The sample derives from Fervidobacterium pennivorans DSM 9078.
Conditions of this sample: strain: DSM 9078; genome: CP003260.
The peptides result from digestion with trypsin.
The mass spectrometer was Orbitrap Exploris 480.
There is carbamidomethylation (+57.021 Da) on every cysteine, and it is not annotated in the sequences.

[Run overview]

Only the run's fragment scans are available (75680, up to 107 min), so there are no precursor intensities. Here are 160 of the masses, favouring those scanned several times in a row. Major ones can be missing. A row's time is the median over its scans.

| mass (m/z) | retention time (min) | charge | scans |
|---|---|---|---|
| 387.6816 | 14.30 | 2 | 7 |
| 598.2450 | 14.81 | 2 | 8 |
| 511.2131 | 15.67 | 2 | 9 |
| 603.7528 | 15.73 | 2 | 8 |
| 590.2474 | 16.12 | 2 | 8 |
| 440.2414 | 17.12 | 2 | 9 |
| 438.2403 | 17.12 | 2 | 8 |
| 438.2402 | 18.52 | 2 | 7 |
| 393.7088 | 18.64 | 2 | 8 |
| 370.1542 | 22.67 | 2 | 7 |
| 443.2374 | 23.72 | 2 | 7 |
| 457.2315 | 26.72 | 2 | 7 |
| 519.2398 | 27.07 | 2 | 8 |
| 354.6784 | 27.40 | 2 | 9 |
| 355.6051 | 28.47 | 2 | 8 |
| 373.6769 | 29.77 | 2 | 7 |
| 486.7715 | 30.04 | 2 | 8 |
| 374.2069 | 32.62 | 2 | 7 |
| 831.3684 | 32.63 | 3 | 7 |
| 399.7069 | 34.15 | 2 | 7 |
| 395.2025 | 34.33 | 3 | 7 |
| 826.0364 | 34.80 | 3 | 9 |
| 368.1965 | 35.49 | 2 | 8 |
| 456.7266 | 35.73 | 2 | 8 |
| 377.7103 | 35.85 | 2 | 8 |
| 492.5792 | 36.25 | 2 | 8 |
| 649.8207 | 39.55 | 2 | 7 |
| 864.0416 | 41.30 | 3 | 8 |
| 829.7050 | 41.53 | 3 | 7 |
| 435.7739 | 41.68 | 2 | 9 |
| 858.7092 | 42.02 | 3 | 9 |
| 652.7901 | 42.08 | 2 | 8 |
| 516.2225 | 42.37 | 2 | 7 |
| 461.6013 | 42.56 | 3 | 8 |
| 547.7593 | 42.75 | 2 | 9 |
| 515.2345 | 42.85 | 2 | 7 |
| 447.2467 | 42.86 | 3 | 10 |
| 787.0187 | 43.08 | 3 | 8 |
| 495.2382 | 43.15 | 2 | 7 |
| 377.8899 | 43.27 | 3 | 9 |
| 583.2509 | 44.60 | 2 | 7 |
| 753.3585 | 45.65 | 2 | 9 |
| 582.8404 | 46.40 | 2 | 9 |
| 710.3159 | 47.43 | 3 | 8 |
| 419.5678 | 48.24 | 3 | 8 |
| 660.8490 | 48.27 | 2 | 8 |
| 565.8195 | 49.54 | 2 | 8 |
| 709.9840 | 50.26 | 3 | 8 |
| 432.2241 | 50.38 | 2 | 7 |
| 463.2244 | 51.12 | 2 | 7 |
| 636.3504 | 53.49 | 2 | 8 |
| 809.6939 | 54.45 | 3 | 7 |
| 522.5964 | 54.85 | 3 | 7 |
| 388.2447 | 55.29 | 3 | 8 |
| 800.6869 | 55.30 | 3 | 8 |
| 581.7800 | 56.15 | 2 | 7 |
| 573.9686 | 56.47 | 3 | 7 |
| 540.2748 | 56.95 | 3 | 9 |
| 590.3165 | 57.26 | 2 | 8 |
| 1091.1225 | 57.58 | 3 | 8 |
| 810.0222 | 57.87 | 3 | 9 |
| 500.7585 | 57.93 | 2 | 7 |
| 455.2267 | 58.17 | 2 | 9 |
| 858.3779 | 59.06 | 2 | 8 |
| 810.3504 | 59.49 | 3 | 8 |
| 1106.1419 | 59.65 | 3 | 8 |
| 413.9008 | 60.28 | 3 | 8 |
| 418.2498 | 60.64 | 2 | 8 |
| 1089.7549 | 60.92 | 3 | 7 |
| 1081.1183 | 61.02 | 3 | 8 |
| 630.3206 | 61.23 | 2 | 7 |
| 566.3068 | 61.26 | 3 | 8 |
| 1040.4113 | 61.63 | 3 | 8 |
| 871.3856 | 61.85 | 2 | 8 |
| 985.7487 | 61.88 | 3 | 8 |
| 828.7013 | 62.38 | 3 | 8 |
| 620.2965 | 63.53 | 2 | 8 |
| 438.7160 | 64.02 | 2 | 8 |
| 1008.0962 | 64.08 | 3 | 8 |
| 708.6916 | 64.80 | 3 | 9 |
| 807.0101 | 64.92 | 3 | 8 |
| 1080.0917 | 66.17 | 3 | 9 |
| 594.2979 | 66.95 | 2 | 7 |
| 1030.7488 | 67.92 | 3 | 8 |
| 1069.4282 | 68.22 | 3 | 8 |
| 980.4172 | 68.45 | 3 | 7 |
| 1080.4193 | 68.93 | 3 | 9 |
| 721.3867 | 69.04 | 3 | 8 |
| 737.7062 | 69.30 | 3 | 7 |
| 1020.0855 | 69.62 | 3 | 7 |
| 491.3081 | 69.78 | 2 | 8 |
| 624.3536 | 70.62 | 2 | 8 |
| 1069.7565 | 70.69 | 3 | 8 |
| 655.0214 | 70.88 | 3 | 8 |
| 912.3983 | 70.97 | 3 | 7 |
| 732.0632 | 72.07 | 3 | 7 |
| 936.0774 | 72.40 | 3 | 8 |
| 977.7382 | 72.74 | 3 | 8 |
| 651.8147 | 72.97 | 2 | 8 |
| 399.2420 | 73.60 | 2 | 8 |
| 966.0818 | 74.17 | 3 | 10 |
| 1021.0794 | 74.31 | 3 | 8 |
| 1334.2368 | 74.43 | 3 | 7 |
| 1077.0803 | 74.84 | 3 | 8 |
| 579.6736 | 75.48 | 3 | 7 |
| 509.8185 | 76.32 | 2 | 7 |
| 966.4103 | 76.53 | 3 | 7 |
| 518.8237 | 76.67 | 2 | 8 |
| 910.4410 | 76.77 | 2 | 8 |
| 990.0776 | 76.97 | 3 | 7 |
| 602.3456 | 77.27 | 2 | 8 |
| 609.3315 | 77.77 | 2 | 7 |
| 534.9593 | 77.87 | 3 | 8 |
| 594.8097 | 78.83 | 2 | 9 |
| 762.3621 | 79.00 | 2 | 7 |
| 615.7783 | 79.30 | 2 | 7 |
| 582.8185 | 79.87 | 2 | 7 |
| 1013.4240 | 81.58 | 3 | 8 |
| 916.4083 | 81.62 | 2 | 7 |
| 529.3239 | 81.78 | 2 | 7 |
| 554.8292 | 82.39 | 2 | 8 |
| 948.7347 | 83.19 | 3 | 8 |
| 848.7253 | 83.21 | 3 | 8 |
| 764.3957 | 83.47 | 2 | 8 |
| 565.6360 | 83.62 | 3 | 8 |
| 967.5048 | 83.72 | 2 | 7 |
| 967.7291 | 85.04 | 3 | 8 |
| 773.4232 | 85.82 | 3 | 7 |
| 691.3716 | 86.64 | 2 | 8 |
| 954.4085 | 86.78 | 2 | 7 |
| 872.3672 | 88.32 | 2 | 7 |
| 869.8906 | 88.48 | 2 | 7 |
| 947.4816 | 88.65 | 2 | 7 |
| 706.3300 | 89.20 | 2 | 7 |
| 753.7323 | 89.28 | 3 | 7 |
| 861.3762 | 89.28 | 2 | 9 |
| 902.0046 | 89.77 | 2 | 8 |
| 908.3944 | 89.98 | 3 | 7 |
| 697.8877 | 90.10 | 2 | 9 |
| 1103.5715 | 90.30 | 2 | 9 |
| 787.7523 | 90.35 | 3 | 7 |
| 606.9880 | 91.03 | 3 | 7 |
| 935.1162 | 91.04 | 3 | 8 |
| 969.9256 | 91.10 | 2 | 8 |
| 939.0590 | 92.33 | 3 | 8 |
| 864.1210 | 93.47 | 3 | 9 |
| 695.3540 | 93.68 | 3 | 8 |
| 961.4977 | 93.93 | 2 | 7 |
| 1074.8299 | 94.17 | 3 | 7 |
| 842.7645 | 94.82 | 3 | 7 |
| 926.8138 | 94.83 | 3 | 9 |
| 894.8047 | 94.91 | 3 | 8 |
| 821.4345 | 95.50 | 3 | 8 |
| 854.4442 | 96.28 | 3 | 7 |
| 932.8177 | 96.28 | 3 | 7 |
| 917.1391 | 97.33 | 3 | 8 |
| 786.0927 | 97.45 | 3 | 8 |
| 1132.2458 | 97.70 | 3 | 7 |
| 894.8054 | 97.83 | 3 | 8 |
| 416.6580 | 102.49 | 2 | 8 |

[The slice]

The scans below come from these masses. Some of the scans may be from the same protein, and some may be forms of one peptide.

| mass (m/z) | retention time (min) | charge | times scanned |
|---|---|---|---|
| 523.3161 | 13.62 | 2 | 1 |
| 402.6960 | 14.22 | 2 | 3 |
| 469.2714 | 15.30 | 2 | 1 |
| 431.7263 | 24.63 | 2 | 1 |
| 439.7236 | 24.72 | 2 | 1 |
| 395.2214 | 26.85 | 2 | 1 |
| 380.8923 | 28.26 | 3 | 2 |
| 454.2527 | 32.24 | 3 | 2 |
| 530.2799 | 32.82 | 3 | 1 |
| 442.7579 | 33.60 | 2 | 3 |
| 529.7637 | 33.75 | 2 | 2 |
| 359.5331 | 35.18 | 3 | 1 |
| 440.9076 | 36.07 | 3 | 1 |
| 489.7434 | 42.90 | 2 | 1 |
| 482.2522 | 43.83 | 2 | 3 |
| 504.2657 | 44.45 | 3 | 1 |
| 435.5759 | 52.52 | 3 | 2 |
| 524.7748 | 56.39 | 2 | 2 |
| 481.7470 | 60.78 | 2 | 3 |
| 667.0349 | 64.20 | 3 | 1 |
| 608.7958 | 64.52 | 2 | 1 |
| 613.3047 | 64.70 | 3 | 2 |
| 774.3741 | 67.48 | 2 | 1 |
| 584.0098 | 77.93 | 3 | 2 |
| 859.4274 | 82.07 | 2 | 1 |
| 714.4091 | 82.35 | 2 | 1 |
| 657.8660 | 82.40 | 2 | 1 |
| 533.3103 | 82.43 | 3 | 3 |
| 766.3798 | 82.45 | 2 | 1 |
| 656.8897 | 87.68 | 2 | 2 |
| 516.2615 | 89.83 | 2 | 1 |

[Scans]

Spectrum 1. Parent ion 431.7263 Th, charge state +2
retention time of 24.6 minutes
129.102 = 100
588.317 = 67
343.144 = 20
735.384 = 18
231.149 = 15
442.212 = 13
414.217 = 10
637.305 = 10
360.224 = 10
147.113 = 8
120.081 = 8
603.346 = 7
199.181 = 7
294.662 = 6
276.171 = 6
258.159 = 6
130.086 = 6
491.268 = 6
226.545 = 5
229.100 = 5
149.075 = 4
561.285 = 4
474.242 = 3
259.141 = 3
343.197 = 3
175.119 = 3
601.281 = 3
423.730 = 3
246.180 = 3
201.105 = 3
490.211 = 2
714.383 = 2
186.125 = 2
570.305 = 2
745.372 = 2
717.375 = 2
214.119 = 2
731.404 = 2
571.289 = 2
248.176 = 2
Suggested sequence: MQSIVER
Chance of being right: 90%
Peak annotations: y1 175.119 | b4-18 442.212 | y5 603.346 | y6-17 714.383 | y6 731.404
Likely also present: KFPMNVK (2+, m/z 432.24): y1 147.113 | y2 246.180 | b2 276.171 | y3 360.224 | y4 491.268 | y5 588.317 | b6 717.375 | y6 735.384

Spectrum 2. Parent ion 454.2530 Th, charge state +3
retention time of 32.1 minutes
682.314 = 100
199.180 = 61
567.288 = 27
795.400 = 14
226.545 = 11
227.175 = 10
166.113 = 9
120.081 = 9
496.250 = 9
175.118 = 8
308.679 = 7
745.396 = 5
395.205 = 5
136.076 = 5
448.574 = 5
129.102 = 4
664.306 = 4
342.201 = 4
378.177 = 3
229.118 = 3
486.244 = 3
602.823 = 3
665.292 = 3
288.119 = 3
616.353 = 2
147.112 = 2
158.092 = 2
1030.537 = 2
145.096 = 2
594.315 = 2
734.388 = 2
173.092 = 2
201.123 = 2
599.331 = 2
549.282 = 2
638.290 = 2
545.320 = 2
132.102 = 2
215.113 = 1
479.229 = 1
Suggested sequence: RQIFAELGDRR
Chance of being right: 99%
Peak annotations: F immonium 120.081 | y1-17 158.092 | y2^2+ 166.113 | y1 175.118 | y3-17^2+ 215.113 | b5^2+ 308.679 | p-17^3+ 448.574 | y4-17 486.244 | b4 545.320 | y10-17^2+ 594.315 | b5-17 599.331 | y10^2+ 602.823 | b5 616.353 | b6 745.396 | b9 1030.537
Likely also present: LIDATYGR (2+, m/z 454.75): b2 227.175 | b3 342.201 | y3 395.205 | y4 496.250 | y5 567.288 | y6 682.314 | y7 795.400

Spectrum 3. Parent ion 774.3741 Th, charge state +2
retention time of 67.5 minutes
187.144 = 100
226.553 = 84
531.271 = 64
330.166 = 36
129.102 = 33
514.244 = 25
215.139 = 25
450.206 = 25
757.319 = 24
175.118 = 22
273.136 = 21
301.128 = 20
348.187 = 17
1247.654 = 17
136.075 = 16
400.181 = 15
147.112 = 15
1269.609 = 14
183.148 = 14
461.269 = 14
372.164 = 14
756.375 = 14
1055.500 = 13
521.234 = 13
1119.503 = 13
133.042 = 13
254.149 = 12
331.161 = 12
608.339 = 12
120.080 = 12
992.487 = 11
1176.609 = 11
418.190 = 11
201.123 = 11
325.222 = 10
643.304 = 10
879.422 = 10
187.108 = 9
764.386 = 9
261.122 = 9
Suggested sequence: TIDVSM(ox)NYFLNSK
Chance of being right: 99%
Peak annotations: F immonium 120.080 | y1-18 129.102 | Y immonium 136.075 | y1 147.112 | a2 187.144 | b2 215.139 | b3 330.166 | y3-17 331.161 | y3 348.187 | y4 461.269 | y5 608.339 | y9 1119.503 | y11-64 1269.609

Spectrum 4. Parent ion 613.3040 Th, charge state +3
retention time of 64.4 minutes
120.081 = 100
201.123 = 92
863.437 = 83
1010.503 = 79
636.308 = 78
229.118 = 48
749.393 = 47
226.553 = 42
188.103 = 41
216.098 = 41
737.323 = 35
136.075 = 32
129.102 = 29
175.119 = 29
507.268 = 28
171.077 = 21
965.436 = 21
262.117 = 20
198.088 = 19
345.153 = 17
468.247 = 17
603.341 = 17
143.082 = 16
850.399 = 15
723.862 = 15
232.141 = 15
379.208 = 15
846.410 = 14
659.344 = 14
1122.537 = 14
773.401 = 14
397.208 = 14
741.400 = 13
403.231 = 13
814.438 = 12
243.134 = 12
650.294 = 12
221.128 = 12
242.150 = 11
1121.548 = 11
Suggested sequence: DLVEM(ox)VEKM(ox)QSIVER
Chance of being right: 90%
Peak annotations: y1 175.119 | a2 201.123 | b2 229.118 | y3 403.231 | y5 603.341 | y7-64 814.438

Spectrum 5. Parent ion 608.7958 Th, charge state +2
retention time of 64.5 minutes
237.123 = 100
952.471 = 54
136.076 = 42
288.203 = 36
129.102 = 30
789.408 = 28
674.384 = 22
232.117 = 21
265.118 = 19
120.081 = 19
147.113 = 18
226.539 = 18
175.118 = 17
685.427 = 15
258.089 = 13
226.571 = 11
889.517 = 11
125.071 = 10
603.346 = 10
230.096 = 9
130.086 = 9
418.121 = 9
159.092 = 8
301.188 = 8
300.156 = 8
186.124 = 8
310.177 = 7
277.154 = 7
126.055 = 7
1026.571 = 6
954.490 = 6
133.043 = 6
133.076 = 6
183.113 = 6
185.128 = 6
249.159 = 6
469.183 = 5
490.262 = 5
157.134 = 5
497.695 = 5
Suggested sequence: TYYDALSDIR
Chance of being right: 99%
Peak annotations: Y immonium 136.076 | internal-AL-28 157.134 | y1 175.118 | internal-AL 185.128 | a2 237.123 | b2 265.118 | y2 288.203 | internal-DAL 300.156 | y4 490.262 | y5 603.346 | y6 674.384 | y7 789.408 | y8 952.471

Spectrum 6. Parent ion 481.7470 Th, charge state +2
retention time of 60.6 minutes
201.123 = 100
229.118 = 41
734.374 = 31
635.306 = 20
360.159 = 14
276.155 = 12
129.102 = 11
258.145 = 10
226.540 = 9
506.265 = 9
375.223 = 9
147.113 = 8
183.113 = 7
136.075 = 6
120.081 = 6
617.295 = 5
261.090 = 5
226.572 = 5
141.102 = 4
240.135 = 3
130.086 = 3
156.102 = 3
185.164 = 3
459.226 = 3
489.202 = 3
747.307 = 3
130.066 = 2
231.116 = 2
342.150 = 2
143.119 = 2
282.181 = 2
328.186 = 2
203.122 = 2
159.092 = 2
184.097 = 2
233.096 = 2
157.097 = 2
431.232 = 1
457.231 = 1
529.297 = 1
Suggested sequence: DLVEMVEK
Chance of being right: 99%
Peak annotations: y1-18 129.102 | y1-17 130.086 | y1 147.113 | a2 201.123 | internal-MV-28 203.122 | b2 229.118 | internal-MV 231.116 | internal-EM-28 233.096 | y2-18 258.145 | internal-EM 261.090 | y2 276.155 | b3 328.186 | internal-VEM-18 342.150 | internal-VEM 360.159 | y3 375.223 | b4 457.231 | internal-VEMV 459.226 | internal-EMVE 489.202 | y4 506.265 | y5-18 617.295 | y5 635.306 | y6 734.374

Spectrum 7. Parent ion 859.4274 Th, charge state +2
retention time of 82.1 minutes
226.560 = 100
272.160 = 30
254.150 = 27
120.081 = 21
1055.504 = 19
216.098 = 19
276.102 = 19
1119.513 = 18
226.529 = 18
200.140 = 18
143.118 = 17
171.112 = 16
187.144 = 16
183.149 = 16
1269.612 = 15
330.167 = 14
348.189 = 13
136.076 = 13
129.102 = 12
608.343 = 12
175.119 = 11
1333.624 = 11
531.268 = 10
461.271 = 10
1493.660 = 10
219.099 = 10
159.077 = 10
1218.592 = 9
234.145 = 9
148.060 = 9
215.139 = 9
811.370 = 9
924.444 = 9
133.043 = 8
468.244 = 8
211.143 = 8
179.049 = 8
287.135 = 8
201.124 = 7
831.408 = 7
Relative to scan 3, the neutral mass is about 170.11 Da heavier. Recurring here: that scan's y3, y4, y5 and y9.
Suggested sequence: GLTIDVSM(ox)NYFLNSK
Chance of being right: 99%
Peak annotations: F immonium 120.081 | y1-18 129.102 | Y immonium 136.076 | a2 143.118 | b2 171.112 | y2 234.145 | b3-18 254.150 | b3 272.160 | internal-TID 330.167 | y3 348.189 | y4 461.271 | y5 608.343 | y9 1119.513 | y10 1218.592 | y11-64 1269.612 | y11 1333.624

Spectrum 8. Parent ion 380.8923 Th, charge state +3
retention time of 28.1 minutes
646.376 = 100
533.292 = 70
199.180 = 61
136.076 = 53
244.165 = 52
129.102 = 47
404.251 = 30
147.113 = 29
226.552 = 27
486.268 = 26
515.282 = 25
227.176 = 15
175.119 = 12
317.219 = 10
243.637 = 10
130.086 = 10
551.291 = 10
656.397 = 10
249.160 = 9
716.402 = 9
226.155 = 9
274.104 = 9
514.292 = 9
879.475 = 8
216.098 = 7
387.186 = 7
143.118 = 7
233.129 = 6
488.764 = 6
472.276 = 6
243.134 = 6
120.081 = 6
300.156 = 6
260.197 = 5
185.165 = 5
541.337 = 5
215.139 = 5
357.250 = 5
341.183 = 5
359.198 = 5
Suggested sequence: INEKAVEIPK
Chance of being right: 95%
Peak annotations: y1-18 129.102 | y1-17 130.086 | y1 147.113 | y2-18 226.155 | y2 244.165 | y3 357.250 | y9^2+ 514.292 | y6 656.397

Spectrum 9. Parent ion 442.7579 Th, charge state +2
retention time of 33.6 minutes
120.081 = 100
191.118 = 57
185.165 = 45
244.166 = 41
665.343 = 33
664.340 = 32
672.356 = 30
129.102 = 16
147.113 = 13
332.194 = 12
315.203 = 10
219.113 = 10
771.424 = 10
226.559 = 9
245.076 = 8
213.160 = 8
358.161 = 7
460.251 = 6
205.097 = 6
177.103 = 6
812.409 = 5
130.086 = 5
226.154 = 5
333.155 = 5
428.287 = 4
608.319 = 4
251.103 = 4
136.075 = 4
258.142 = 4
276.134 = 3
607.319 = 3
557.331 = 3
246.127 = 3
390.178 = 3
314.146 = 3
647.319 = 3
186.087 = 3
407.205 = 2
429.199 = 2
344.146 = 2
Suggested sequence: LVDEIAPK
Chance of being right: 99%
Peak annotations: y1-18 129.102 | y1-17 130.086 | y1 147.113 | a2 185.165 | b2 213.160 | y2-18 226.154 | y2 244.166 | y3 315.203 | internal-VDE 344.146 | internal-DEI 358.161 | y4 428.287 | internal-DEIA 429.199 | y5 557.331 | y6 672.356 | y7 771.424

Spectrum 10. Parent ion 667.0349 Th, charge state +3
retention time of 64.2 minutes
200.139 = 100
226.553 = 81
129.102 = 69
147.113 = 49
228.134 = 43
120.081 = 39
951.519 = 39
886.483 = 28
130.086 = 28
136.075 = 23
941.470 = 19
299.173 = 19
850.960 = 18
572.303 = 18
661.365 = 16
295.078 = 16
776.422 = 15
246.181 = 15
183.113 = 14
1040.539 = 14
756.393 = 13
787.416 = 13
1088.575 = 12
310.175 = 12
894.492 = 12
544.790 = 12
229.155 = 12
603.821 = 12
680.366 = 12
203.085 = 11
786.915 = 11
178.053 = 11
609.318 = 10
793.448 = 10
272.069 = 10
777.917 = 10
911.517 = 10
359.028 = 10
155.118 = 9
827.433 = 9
Suggested sequence: NLAKEIIEHGTIMTTTVK
Chance of being right: 99%
Peak annotations: y1-18 129.102 | y1-17 130.086 | y1 147.113 | a2 200.139 | b2 228.134 | y2-17 229.155 | y2 246.181 | b3 299.173 | y10^2+ 544.790 | b11^2+ 603.821 | y11^2+ 609.318 | p-17^3+ 661.365 | y6 680.366 | b14^2+ 776.422 | y14-18^2+ 777.917 | y14^2+ 786.915 | y14^2+ M+1 787.416 | y7 793.448 | y15^2+ 850.960 | y16^2+ 886.483 | y8 894.492 | b8 911.517 | y9 951.519 | y10 1088.575
Likely also present: M(ox)M(ox)VNAFAEVYK (2+, m/z 667.81): b2 295.078 | y2 310.175 | y6 756.393 | y7 827.433 | y8 941.470 | y9 1040.539

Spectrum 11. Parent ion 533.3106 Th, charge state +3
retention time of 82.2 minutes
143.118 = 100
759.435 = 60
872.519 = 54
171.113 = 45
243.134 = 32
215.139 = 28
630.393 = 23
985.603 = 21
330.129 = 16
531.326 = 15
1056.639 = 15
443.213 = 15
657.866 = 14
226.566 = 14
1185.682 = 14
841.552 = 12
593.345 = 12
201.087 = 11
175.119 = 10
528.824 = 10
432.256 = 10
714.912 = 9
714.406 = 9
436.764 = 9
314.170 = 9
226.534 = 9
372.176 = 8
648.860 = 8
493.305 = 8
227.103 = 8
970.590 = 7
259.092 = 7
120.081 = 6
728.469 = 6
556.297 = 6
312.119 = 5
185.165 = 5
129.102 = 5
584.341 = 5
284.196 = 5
Suggested sequence: AVLEEALIEVVKER
Chance of being right: 99%
Peak annotations: a2 143.118 | b2 171.113 | y1 175.119 | internal-EA 201.087 | internal-LE-28 215.139 | internal-LE 243.134 | internal-EE 259.092 | b3 284.196 | internal-EEA-18 312.119 | internal-EAL 314.170 | internal-EEA 330.129 | internal-LEE 372.176 | y3 432.256 | y7^2+ 436.764 | internal-LEEA 443.213 | y8^2+ 493.305 | y9^2+ 528.824 | y4 531.326 | y10-18^2+ 584.341 | y10^2+ 593.345 | y5 630.393 | y11-18^2+ 648.860 | y11^2+ 657.866 | y12^2+ 714.406 | y12^2+ M+1 714.912 | y6 759.435 | y7 872.519 | y8 985.603 | y9 1056.639 | y10 1185.682

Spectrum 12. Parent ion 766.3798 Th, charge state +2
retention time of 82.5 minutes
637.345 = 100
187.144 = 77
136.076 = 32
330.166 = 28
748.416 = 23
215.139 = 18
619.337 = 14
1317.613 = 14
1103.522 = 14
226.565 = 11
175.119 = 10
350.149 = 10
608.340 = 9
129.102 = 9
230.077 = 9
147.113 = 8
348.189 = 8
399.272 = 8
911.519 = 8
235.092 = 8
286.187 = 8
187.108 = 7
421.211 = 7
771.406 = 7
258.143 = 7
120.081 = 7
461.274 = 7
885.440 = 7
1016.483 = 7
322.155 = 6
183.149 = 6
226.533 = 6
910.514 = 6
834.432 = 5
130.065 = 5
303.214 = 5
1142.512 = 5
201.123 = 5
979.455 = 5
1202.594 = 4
Relative to scan 3, the neutral mass is about 15.99 Da lighter. Recurring here: that scan's b2, b3, y1, y3, y4 and y5. Moved by the same mass: that scan's y9 to 1103.522.
Suggested sequence: TIDVSMNYFLNSK
Chance of being right: 99%
Peak annotations: F immonium 120.081 | y1-18 129.102 | Y immonium 136.076 | y1 147.113 | internal-VS 187.108 | a2 187.144 | b2 215.139 | b3 330.166 | y3 348.189 | y4 461.274 | y5 608.340 | y6 771.406 | y7 885.440 | y8 1016.483 | y9 1103.522 | y10 1202.594 | y11 1317.613

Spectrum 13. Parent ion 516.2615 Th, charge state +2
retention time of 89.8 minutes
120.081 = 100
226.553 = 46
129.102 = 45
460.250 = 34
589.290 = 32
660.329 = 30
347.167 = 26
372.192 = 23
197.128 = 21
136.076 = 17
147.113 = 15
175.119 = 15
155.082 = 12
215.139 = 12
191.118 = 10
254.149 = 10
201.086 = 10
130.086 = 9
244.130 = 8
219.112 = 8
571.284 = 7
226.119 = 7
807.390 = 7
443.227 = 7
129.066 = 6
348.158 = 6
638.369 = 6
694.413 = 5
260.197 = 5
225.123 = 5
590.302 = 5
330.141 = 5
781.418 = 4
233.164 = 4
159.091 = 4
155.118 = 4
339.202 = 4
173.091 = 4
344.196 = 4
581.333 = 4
Suggested sequence: (pyro)-QIFAELGDR
Chance of being right: 99%
Peak annotations: F immonium 120.081 | internal-AE-28 173.091 | y1 175.119 | internal-FA-28 191.118 | a2 197.128 | internal-AE 201.086 | internal-FA 219.112 | b2 225.123 | y3-17 330.141 | a3 344.196 | y3 347.167 | b3 372.192 | b4 443.227 | y4 460.250 | y5-18 571.284 | y5 589.290 | y6 660.329 | y7 807.390

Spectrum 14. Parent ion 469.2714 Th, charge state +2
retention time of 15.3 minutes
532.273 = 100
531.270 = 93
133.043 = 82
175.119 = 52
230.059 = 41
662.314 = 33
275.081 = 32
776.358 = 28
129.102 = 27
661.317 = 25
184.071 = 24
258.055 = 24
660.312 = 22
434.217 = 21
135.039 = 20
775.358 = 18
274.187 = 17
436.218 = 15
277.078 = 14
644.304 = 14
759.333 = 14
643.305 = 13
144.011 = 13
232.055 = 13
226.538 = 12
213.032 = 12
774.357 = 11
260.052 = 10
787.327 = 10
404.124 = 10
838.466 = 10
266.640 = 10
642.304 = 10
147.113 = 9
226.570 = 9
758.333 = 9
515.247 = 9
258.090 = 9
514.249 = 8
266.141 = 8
Suggested sequence: VGKTYIEK
Chance of being right: 90%
Peak annotations: a2 129.102 | y1 147.113 | b5-17^2+ 266.640 | b5-17 532.273 | y7 838.466

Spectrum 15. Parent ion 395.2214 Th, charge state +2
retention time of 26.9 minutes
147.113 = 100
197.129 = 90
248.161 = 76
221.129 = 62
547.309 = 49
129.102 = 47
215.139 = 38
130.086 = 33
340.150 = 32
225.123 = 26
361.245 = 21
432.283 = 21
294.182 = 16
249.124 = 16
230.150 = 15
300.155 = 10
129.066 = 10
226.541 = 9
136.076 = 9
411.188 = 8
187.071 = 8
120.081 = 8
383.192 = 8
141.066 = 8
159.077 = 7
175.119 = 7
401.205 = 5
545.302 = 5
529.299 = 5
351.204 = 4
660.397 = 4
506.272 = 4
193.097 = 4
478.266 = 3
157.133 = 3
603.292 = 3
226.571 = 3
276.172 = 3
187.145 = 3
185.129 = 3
Suggested sequence: ELDAITK
Chance of being right: 99%
Peak annotations: y1-18 129.102 | y1-17 130.086 | y1 147.113 | internal-AI-28 157.133 | internal-DA-28 159.077 | internal-AI 185.129 | internal-DA 187.071 | a2 215.139 | b2-18 225.123 | y2-18 230.150 | y2 248.161 | internal-LDA 300.155 | b3-18 340.150 | y3 361.245 | internal-DAIT 401.205 | b4-18 411.188 | y4 432.283 | y5-18 529.299 | y5 547.309 | y6 660.397

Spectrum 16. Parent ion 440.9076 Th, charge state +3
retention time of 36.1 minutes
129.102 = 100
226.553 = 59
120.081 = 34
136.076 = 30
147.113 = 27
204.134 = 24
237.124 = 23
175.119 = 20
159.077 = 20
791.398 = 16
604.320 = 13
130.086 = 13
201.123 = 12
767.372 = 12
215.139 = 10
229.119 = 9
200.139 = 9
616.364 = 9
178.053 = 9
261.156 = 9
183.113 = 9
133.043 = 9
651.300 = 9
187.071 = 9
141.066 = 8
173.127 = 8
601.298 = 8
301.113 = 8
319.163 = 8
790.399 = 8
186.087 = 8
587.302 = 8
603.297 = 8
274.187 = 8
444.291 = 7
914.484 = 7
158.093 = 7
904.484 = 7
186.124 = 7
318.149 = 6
Suggested sequence: LTKDLVEM(ox)VEK
Chance of being right: 90%
Peak annotations: y1-18 129.102 | y1-17 130.086 | y1 147.113 | b2 215.139 | y5-64 587.302 | y10^2+ 604.320 | y5 651.300 | y8-64 914.484

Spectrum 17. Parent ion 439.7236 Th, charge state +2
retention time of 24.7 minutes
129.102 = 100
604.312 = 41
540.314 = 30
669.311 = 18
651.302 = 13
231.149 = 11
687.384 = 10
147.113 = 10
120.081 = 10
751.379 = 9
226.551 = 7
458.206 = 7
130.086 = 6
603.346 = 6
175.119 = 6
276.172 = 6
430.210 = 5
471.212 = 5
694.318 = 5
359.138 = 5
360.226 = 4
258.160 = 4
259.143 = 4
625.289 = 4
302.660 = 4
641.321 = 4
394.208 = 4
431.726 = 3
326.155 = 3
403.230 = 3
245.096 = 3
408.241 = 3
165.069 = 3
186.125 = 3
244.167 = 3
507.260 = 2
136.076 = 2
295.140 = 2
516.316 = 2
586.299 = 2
Against scan 4, this peptide measures about 959.46 Da lighter. Shared peaks include that scan's y1, y3 and y5.
Suggested sequence: M(ox)QSIVER
Chance of being right: 90%
Peak annotations: y1 175.119 | y3 403.230 | b4-18 458.206 | y4 516.316 | y5 603.346
Likely also present: KFPM(ox)NVK (2+, m/z 440.24): y1 147.113 | b2 276.172 | y3 360.226 | y4 507.260 | y5 604.312 | y6 751.379

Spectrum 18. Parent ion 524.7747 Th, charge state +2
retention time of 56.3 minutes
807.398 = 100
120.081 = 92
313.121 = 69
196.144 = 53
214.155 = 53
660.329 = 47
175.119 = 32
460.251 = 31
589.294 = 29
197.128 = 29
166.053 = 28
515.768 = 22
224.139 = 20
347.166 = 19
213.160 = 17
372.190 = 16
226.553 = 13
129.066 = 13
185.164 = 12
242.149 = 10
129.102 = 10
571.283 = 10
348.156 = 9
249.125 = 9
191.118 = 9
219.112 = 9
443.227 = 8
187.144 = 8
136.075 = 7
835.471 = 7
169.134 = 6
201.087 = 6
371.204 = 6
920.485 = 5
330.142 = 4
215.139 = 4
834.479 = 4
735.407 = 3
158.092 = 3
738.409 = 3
Relative to scan 13, this peptide measures about 17.03 Da heavier. The peaks in common include that scan's y1, y3, y6 and y7. Shifted by that mass: that scan's b2 to 242.149, b4 to 460.251.
Suggested sequence: QIFAELGDR
Chance of being right: 99%
Peak annotations: F immonium 120.081 | y1-17 158.092 | y1 175.119 | internal-FA-28 191.118 | internal-AE 201.087 | a2 214.155 | internal-FA 219.112 | b2-18 224.139 | b2 242.149 | y3-17 330.142 | y3 347.166 | internal-FAE 348.156 | b3-18 371.204 | b3-17 372.190 | b4-17 443.227 | b4 460.251 | p-18^2+ 515.768 | b5-18 571.283 | b5 589.294 | y6 660.329 | y7 807.398 | y8 920.485

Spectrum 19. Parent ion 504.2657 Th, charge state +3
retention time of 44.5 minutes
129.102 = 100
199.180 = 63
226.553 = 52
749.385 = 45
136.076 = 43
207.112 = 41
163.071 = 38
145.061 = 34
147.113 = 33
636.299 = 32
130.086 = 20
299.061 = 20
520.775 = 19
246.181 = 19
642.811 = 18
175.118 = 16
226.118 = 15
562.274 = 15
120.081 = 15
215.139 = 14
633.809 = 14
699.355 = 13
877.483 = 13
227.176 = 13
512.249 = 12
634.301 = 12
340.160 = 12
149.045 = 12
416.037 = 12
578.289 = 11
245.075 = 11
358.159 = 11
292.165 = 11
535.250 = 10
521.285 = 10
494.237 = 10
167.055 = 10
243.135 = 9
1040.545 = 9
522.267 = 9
Suggested sequence: IIEDYKITCEVK
Chance of being right: 50%
Alternatives: ILEDYKITCEVK 50%
Peak annotations (top candidate): y1-18 129.102 | y1-17 130.086 | Y immonium 136.076 | y1 147.113 | a2 199.180 | internal-IT 215.139 | b2 227.176 | internal-IE 243.135 | internal-ED 245.075 | y2 246.181 | internal-YK 292.165 | internal-IED 358.159 | y8^2+ 520.775 | y4 535.250 | y9^2+ 578.289 | y10-18^2+ 633.809 | b5 634.301 | y5 636.299 | y10^2+ 642.811 | y11^2+ 699.355 | y6 749.385 | y7 877.483 | y8 1040.545

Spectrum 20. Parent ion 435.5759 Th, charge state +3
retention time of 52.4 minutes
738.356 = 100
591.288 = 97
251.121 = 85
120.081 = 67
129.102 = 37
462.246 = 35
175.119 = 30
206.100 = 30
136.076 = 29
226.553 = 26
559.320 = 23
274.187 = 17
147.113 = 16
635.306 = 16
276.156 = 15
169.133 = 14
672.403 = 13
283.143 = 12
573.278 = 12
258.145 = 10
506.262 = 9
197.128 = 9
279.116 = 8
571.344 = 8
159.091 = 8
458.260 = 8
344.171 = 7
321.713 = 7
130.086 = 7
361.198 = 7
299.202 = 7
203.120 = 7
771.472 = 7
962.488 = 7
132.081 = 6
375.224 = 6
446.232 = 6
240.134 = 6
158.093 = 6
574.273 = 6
Against scan 6, this peptide measures about 342.23 Da heavier. Recurring here: that scan's y1, y2, y3, y4 and y5. Shifted by that mass: that scan's b2 to 571.344 (b5 here).
Suggested sequence: LTKDLVEMVEK
Chance of being right: 90%
Peak annotations: y1-18 129.102 | y1-17 130.086 | y1 147.113 | b2-18 197.128 | y2-18 258.145 | y2 276.156 | y3 375.224 | b4 458.260 | y4 506.262 | b5 571.344 | y5 635.306 | y8 962.488

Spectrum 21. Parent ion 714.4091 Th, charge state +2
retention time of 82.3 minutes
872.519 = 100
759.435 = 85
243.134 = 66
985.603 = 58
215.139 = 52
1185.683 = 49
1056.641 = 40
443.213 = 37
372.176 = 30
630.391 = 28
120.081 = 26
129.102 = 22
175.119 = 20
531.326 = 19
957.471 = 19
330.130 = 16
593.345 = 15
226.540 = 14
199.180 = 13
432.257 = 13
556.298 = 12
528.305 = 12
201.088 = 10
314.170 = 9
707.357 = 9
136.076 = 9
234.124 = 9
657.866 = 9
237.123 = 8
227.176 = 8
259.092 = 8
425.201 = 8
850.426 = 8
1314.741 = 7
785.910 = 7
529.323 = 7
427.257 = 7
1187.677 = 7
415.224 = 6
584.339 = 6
Relative to scan 11, the neutral mass is about 170.11 Da lighter. The peaks in common include scan 11's y5, y6, y7, y8, y9, y10, y10^2+ and y11^2+.
Suggested sequence: LEEALIEVVKER
Chance of being right: 99%
Peak annotations: y1 175.119 | internal-LI-28 199.180 | internal-EA 201.088 | a2 215.139 | internal-LI 227.176 | b2 243.134 | internal-EE 259.092 | internal-EAL 314.170 | internal-EEA 330.130 | b3 372.176 | b4-18 425.201 | internal-EALI 427.257 | y3 432.257 | b4 443.213 | a5 528.305 | y4 531.326 | b5 556.298 | y10-18^2+ 584.339 | y10^2+ 593.345 | y5 630.391 | y11^2+ 657.866 | y6 759.435 | y7 872.519 | y8 985.603 | y9 1056.641 | y10 1185.683

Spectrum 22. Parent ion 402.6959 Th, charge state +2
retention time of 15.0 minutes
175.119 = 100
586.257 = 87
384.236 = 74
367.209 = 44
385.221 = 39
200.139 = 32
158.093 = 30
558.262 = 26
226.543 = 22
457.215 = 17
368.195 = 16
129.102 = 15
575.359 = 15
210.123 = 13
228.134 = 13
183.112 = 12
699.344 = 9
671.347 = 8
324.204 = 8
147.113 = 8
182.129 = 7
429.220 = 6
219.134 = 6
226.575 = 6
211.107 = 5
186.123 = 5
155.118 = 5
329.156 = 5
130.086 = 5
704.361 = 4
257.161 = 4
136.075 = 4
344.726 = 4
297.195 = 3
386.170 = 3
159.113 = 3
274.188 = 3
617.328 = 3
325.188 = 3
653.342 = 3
Suggested sequence: RGDGAELS
Chance of being right: 95%
Peak annotations: y2 219.134 | b3 329.156 | a5 429.220 | b5 457.215 | a6 558.262 | b6 586.257 | a7 671.347 | b7 699.344

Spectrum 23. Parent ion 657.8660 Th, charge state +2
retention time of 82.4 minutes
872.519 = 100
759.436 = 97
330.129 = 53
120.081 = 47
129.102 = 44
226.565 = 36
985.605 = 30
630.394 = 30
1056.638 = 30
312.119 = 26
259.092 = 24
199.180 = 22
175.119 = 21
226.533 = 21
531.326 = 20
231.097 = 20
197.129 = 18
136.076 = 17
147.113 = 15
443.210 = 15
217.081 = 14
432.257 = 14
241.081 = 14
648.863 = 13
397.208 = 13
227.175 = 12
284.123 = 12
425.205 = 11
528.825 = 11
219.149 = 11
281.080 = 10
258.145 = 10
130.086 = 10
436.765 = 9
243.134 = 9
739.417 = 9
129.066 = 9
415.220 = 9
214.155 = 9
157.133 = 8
Relative to scan 21, the neutral mass is about 113.09 Da lighter. Shared peaks include scan 21's y1, y3, y4, y5, y6, y7, y8 and y9. Shifted by that mass: scan 21's b3 to 259.092 (b2 here), b4 to 330.129 (b3 here), b5 to 443.210 (b4 here).
Suggested sequence: EEALIEVVKER
Chance of being right: 99%
Peak annotations: y1 175.119 | internal-LI-28 199.180 | internal-LI 227.175 | a2 231.097 | b2-18 241.081 | internal-IE 243.134 | internal-KE 258.145 | b2 259.092 | b3-18 312.119 | b3 330.129 | a4 415.220 | b4-18 425.205 | y3 432.257 | y7^2+ 436.765 | b4 443.210 | y9^2+ 528.825 | y4 531.326 | y5 630.394 | p-18^2+ 648.863 | y6 759.436 | y7 872.519 | y8 985.605 | y9 1056.638

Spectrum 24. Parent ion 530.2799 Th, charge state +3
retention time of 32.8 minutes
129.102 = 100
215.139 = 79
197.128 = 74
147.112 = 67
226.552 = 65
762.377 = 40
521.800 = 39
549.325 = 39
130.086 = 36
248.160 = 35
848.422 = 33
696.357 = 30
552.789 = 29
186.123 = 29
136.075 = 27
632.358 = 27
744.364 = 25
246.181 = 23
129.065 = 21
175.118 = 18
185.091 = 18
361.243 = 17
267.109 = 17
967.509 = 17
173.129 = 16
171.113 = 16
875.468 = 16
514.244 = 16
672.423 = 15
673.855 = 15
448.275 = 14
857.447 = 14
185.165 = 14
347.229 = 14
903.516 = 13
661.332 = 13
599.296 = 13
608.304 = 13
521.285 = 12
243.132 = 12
Suggested sequence: EIIEHGTIM(ox)TTTVK
Chance of being right: 99%
Peak annotations: y1-18 129.102 | y1-17 130.086 | y1 147.112 | a2 215.139 | b2 243.132 | y2 246.181 | internal-EH 267.109 | y3 347.229 | y4 448.275 | y5 549.325 | y10^2+ 552.789 | y11-18^2+ 608.304 | y6-64 632.358 | b6-18 661.332 | y12^2+ 673.855 | y6 696.357 | b7-18 762.377 | b8-18 875.468 | y9-64 903.516 | y9 967.509

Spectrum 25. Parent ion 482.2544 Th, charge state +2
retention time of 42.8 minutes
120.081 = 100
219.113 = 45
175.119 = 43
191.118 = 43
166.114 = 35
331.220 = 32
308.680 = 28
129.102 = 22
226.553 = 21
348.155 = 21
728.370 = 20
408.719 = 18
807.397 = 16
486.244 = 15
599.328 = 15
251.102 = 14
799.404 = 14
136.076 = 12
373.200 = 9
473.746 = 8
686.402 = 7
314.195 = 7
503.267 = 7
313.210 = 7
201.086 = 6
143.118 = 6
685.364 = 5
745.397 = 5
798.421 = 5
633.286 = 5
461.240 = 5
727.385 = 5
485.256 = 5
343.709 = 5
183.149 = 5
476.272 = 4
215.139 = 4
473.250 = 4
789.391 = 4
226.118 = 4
Compared with scan 2, the neutral mass is about 397.24 Da lighter. Recurring here: that scan's y1. Shifted by that mass: that scan's b5 to 219.113 (b2 here), b6 to 348.155 (b3 here), b9 to 633.286 (b6 here).
Suggested sequence: FAELGDRR
Chance of being right: 99%
Peak annotations: F immonium 120.081 | y1 175.119 | a2 191.118 | internal-AE 201.086 | b2 219.113 | y5^2+ 308.680 | y2-18 313.210 | y2-17 314.195 | y2 331.220 | b3 348.155 | y6^2+ 373.200 | y7^2+ 408.719 | b4 461.240 | p-18^2+ 473.250 | p-17^2+ 473.746 | y4-18 485.256 | y4-17 486.244 | y4 503.267 | y5-17 599.328 | b6 633.286 | y6-18 727.385 | y6-17 728.370 | y6 745.397 | b7 789.391 | y7-18 798.421 | y7-17 799.404

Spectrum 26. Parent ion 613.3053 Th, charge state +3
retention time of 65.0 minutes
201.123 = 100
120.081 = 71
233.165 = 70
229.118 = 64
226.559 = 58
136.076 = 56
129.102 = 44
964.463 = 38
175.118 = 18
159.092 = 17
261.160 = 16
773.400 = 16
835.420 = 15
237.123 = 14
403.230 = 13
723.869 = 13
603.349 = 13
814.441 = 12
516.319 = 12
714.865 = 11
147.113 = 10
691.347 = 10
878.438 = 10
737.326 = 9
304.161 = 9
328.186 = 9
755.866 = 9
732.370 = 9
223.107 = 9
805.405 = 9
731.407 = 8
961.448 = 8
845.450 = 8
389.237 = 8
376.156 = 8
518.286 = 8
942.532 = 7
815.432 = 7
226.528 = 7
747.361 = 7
The same precursor as scan 4. The peaks in common include scan 4's b2, y1, y3 and y5.
Suggested sequence: DLVEM(ox)VEKM(ox)QSIVER
Chance of being right: 99%
Peak annotations: y1 175.118 | a2 201.123 | b2 229.118 | y2 304.161 | b3 328.186 | internal-VEM(ox) 376.156 | y3 403.230 | y4 516.319 | y5 603.349 | y11^2+ 691.347 | y12-64^2+ 723.869 | y6 731.407 | y12-17^2+ 747.361 | y12^2+ 755.866 | y13-64^2+ 773.400 | y13^2+ 805.405 | y7-64 814.441 | y7 878.438 | y8-64 942.532
Likely also present: FIESMVEIEK (2+, m/z 612.81): y1 147.113 | b2 261.160 | y3 389.237 | y4 518.286 | y7 835.420 | y8 964.463

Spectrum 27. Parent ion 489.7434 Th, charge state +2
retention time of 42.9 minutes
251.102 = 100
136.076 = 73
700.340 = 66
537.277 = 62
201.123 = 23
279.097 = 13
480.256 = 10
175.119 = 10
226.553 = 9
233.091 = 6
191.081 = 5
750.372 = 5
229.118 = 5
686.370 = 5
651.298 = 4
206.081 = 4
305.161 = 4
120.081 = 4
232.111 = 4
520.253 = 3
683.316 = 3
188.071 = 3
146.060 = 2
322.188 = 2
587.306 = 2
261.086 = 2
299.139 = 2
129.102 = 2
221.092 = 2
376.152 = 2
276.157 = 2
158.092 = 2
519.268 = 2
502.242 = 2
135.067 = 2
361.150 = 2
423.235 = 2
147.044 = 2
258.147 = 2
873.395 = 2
Against scan 6, the neutral mass is about 15.99 Da heavier. Shared peaks include that scan's b2 and y2. Moved by the same mass: scan 6's y5 to 651.298, y6 to 750.372.
Suggested sequence: DLVEM(ox)VEK
Chance of being right: 90%
Peak annotations: y1-18 129.102 | a2 201.123 | b2 229.118 | y2-18 258.147 | y2 276.157 | y5-64 587.306 | y5 651.298 | y6-64 686.370 | y6 750.372

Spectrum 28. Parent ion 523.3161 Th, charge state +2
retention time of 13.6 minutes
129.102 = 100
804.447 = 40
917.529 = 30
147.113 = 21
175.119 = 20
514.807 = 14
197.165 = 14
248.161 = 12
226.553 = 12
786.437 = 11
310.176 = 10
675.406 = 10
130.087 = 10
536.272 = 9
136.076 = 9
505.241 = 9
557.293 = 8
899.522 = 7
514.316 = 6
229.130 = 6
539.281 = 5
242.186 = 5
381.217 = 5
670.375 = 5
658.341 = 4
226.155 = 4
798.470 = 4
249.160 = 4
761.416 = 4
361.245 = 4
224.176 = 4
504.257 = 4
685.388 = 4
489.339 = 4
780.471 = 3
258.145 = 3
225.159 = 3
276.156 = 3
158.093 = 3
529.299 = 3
Suggested sequence: KIEGEKLTK
Chance of being right: 99%
Peak annotations: y1-18 129.102 | y1-17 130.087 | y1 147.113 | b2-18 224.176 | b2-17 225.159 | b2 242.186 | y2 248.161 | internal-EK 258.145 | y3 361.245 | y4 489.339 | p-18^2+ 514.316 | p-17^2+ 514.807 | a5 529.299 | b5-18 539.281 | b5 557.293 | y6 675.406 | b6 685.388 | y7-18 786.437 | b7 798.470 | y7 804.447 | b8 899.522 | y8 917.529

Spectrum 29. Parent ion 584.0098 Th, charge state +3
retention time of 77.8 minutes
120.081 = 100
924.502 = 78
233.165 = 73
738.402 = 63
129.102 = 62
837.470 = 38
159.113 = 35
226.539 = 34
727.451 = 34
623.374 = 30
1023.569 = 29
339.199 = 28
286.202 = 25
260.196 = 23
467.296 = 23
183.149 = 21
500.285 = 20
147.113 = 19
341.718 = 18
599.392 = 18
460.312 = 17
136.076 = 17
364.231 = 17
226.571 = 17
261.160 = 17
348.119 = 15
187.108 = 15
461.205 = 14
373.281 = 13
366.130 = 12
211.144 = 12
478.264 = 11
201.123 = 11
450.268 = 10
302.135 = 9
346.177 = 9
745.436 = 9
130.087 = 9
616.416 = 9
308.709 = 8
Suggested sequence: FIKPIQVSVDYSLLK
Chance of being right: 99%
Peak annotations: F immonium 120.081 | y1-18 129.102 | y1-17 130.087 | Y immonium 136.076 | y1 147.113 | internal-VS-28 159.113 | internal-PI-28 183.149 | internal-VS 187.108 | internal-SL 201.123 | internal-PI 211.144 | a2 233.165 | y2 260.196 | b2 261.160 | internal-SVD 302.135 | internal-DYS-18 348.119 | b6^2+ 364.231 | internal-DYS 366.130 | y3 373.281 | y4 460.312 | internal-KPIQ 467.296 | b5 599.392 | y5 623.374 | b6 727.451 | y6 738.402 | y13^2+ 745.436 | y7 837.470 | y8 924.502 | y9 1023.569

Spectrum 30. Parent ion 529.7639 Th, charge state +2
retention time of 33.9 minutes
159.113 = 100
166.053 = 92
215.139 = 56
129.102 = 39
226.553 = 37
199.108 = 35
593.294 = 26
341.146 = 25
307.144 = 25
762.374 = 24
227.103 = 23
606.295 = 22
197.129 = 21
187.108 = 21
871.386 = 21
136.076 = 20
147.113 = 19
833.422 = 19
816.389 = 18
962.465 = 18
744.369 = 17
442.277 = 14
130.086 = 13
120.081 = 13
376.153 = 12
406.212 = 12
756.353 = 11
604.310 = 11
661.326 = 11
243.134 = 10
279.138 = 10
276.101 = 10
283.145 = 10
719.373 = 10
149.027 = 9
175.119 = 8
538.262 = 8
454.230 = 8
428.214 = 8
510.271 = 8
Suggested sequence: EIIEHGTIM(ox)
Chance of being right: 45%
Peak annotations: y1 166.053 | a2 215.139 | b2 243.134 | y2 279.138 | y5-64 510.271 | b5-18 604.310 | b6-18 661.326 | b7-18 762.374 | y7 816.389

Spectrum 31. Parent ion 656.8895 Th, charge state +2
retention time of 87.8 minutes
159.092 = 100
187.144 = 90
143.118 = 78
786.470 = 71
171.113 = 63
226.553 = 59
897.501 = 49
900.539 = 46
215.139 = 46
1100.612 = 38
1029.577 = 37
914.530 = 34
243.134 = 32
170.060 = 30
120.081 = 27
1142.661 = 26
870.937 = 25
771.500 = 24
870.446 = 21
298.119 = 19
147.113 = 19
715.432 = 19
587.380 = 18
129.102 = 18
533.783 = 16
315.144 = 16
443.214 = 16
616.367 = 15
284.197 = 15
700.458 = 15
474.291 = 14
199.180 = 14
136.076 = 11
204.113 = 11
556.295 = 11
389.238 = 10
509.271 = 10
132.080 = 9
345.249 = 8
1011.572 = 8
Compared with scan 11, this peptide measures about 285.15 Da lighter. Shared peaks include that scan's b2 and b3. Moved by the same mass: scan 11's y3 to 147.113 (y1 here), y5 to 345.249 (y3 here), y6 to 474.291 (y4 here), y7 to 587.380 (y5 here), y8 to 700.458 (y6 here).
Suggested sequence: AVLEEALIEVVK
Chance of being right: 99%
Peak annotations: y1-18 129.102 | a2 143.118 | y1 147.113 | b2 171.113 | b3 284.197 | y3 345.249 | internal-LEEA 443.214 | y4 474.291 | y5 587.380 | y6 700.458 | y7 771.500 | y8 900.539 | y9-18 1011.572 | y9 1029.577 | y10 1142.661
Likely also present: TLWQAVNLLEK (2+, m/z 657.87): b2 215.139 | y3 389.238 | y5 616.367 | y6 715.432 | y7 786.470 | y8 914.530 | y9 1100.612

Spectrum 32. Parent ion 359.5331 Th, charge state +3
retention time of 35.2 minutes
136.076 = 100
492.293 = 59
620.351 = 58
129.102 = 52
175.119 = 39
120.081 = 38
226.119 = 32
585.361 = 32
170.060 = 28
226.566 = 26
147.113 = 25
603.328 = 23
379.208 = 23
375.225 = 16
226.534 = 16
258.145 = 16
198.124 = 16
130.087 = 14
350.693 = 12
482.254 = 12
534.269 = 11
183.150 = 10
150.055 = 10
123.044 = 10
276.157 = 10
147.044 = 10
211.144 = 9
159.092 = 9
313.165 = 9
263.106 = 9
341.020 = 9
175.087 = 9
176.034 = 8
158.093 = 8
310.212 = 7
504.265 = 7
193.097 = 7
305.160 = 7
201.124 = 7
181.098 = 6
Suggested sequence: IFAELGDRR
Chance of being right: 30%
Alternatives: IDNNKGFIR 5%
Peak annotations (top candidate): F immonium 120.081 | y1-17 158.093 | y1 175.119 | y8^2+ 482.254

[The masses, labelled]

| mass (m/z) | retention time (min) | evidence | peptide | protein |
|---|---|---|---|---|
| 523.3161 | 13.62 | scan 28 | KIEGEKLTK | Uncharacterized stress-induced protein (H9UER6) |
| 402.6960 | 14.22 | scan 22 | RGDGAELS | rplQ |
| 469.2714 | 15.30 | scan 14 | VGKTYIEK | rplQ |
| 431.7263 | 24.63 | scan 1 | MQSIVER | Uncharacterized stress-induced protein (H9UER6) |
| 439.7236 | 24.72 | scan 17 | M(ox)QSIVER | Uncharacterized stress-induced protein (H9UER6) |
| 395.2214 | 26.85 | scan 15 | ELDAITK | Uncharacterized stress-induced protein (H9UER6) |
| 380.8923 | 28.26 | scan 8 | INEKAVEIPK | Uncharacterized stress-induced protein (H9UER6) |
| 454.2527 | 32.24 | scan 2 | RQIFAELGDRR | rplQ |
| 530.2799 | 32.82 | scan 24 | EIIEHGTIM(ox)TTTVK | rplQ |
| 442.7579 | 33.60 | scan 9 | LVDEIAPK | rplQ |
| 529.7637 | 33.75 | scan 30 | EIIEHGTIM(ox) (only a guess) | rplQ, if the peptide is right |
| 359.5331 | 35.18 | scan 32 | IFAELGDRR (only a guess) | rplQ, if the peptide is right |
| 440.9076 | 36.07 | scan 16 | LTKDLVEM(ox)VEK | Uncharacterized stress-induced protein (H9UER6) |
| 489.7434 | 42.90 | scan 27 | DLVEM(ox)VEK | Uncharacterized stress-induced protein (H9UER6) |
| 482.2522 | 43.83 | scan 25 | FAELGDRR | rplQ |
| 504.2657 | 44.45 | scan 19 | IIEDYKITCEVK (I or L uncertain) | Uncharacterized stress-induced protein (H9UER6) |
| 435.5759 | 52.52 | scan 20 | LTKDLVEMVEK | Uncharacterized stress-induced protein (H9UER6) |
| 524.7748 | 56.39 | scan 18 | QIFAELGDR | rplQ |
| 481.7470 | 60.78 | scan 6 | DLVEMVEK | Uncharacterized stress-induced protein (H9UER6) |
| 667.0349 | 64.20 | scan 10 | NLAKEIIEHGTIMTTTVK | rplQ |
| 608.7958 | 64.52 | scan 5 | TYYDALSDIR | Uncharacterized stress-induced protein (H9UER6) |
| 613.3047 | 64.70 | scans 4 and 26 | DLVEM(ox)VEKM(ox)QSIVER | Uncharacterized stress-induced protein (H9UER6) |
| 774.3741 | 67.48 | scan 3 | TIDVSM(ox)NYFLNSK | Uncharacterized stress-induced protein (H9UER6) |
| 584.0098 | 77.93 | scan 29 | FIKPIQVSVDYSLLK | Uncharacterized stress-induced protein (H9UER6) |
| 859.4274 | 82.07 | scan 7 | GLTIDVSM(ox)NYFLNSK | Uncharacterized stress-induced protein (H9UER6) |
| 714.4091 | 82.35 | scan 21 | LEEALIEVVKER | Uncharacterized stress-induced protein (H9UER6) |
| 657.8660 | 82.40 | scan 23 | EEALIEVVKER | Uncharacterized stress-induced protein (H9UER6) |
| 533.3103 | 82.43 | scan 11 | AVLEEALIEVVKER | Uncharacterized stress-induced protein (H9UER6) |
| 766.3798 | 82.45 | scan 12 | TIDVSMNYFLNSK | Uncharacterized stress-induced protein (H9UER6) |
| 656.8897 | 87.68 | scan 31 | AVLEEALIEVVK | Uncharacterized stress-induced protein (H9UER6) |
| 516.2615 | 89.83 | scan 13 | (pyro)-QIFAELGDR | rplQ |

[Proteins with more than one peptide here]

- Scans 1, 3, 4, 5, 6, 7, 8, 11, 12, 15, 16, 17, 19, 20, 21, 23, 26, 27, 28, 29 and 31: 16 peptides of Uncharacterized stress-induced protein (Ferpe_1961, H9UER6). These scans cover residues 14-25, 31-52, 70-94 and 133-180 of its 291 residues.
- Scans 2, 9, 10, 13, 14, 18, 22, 24 and 25: 8 peptides of Large ribosomal subunit protein bL17 (rplQ, H9UD68). These scans cover residues 23-40, 43-50, 74-84, 89-96 and 114-121 of its 128 residues. Scans 30 and 32 may belong here too.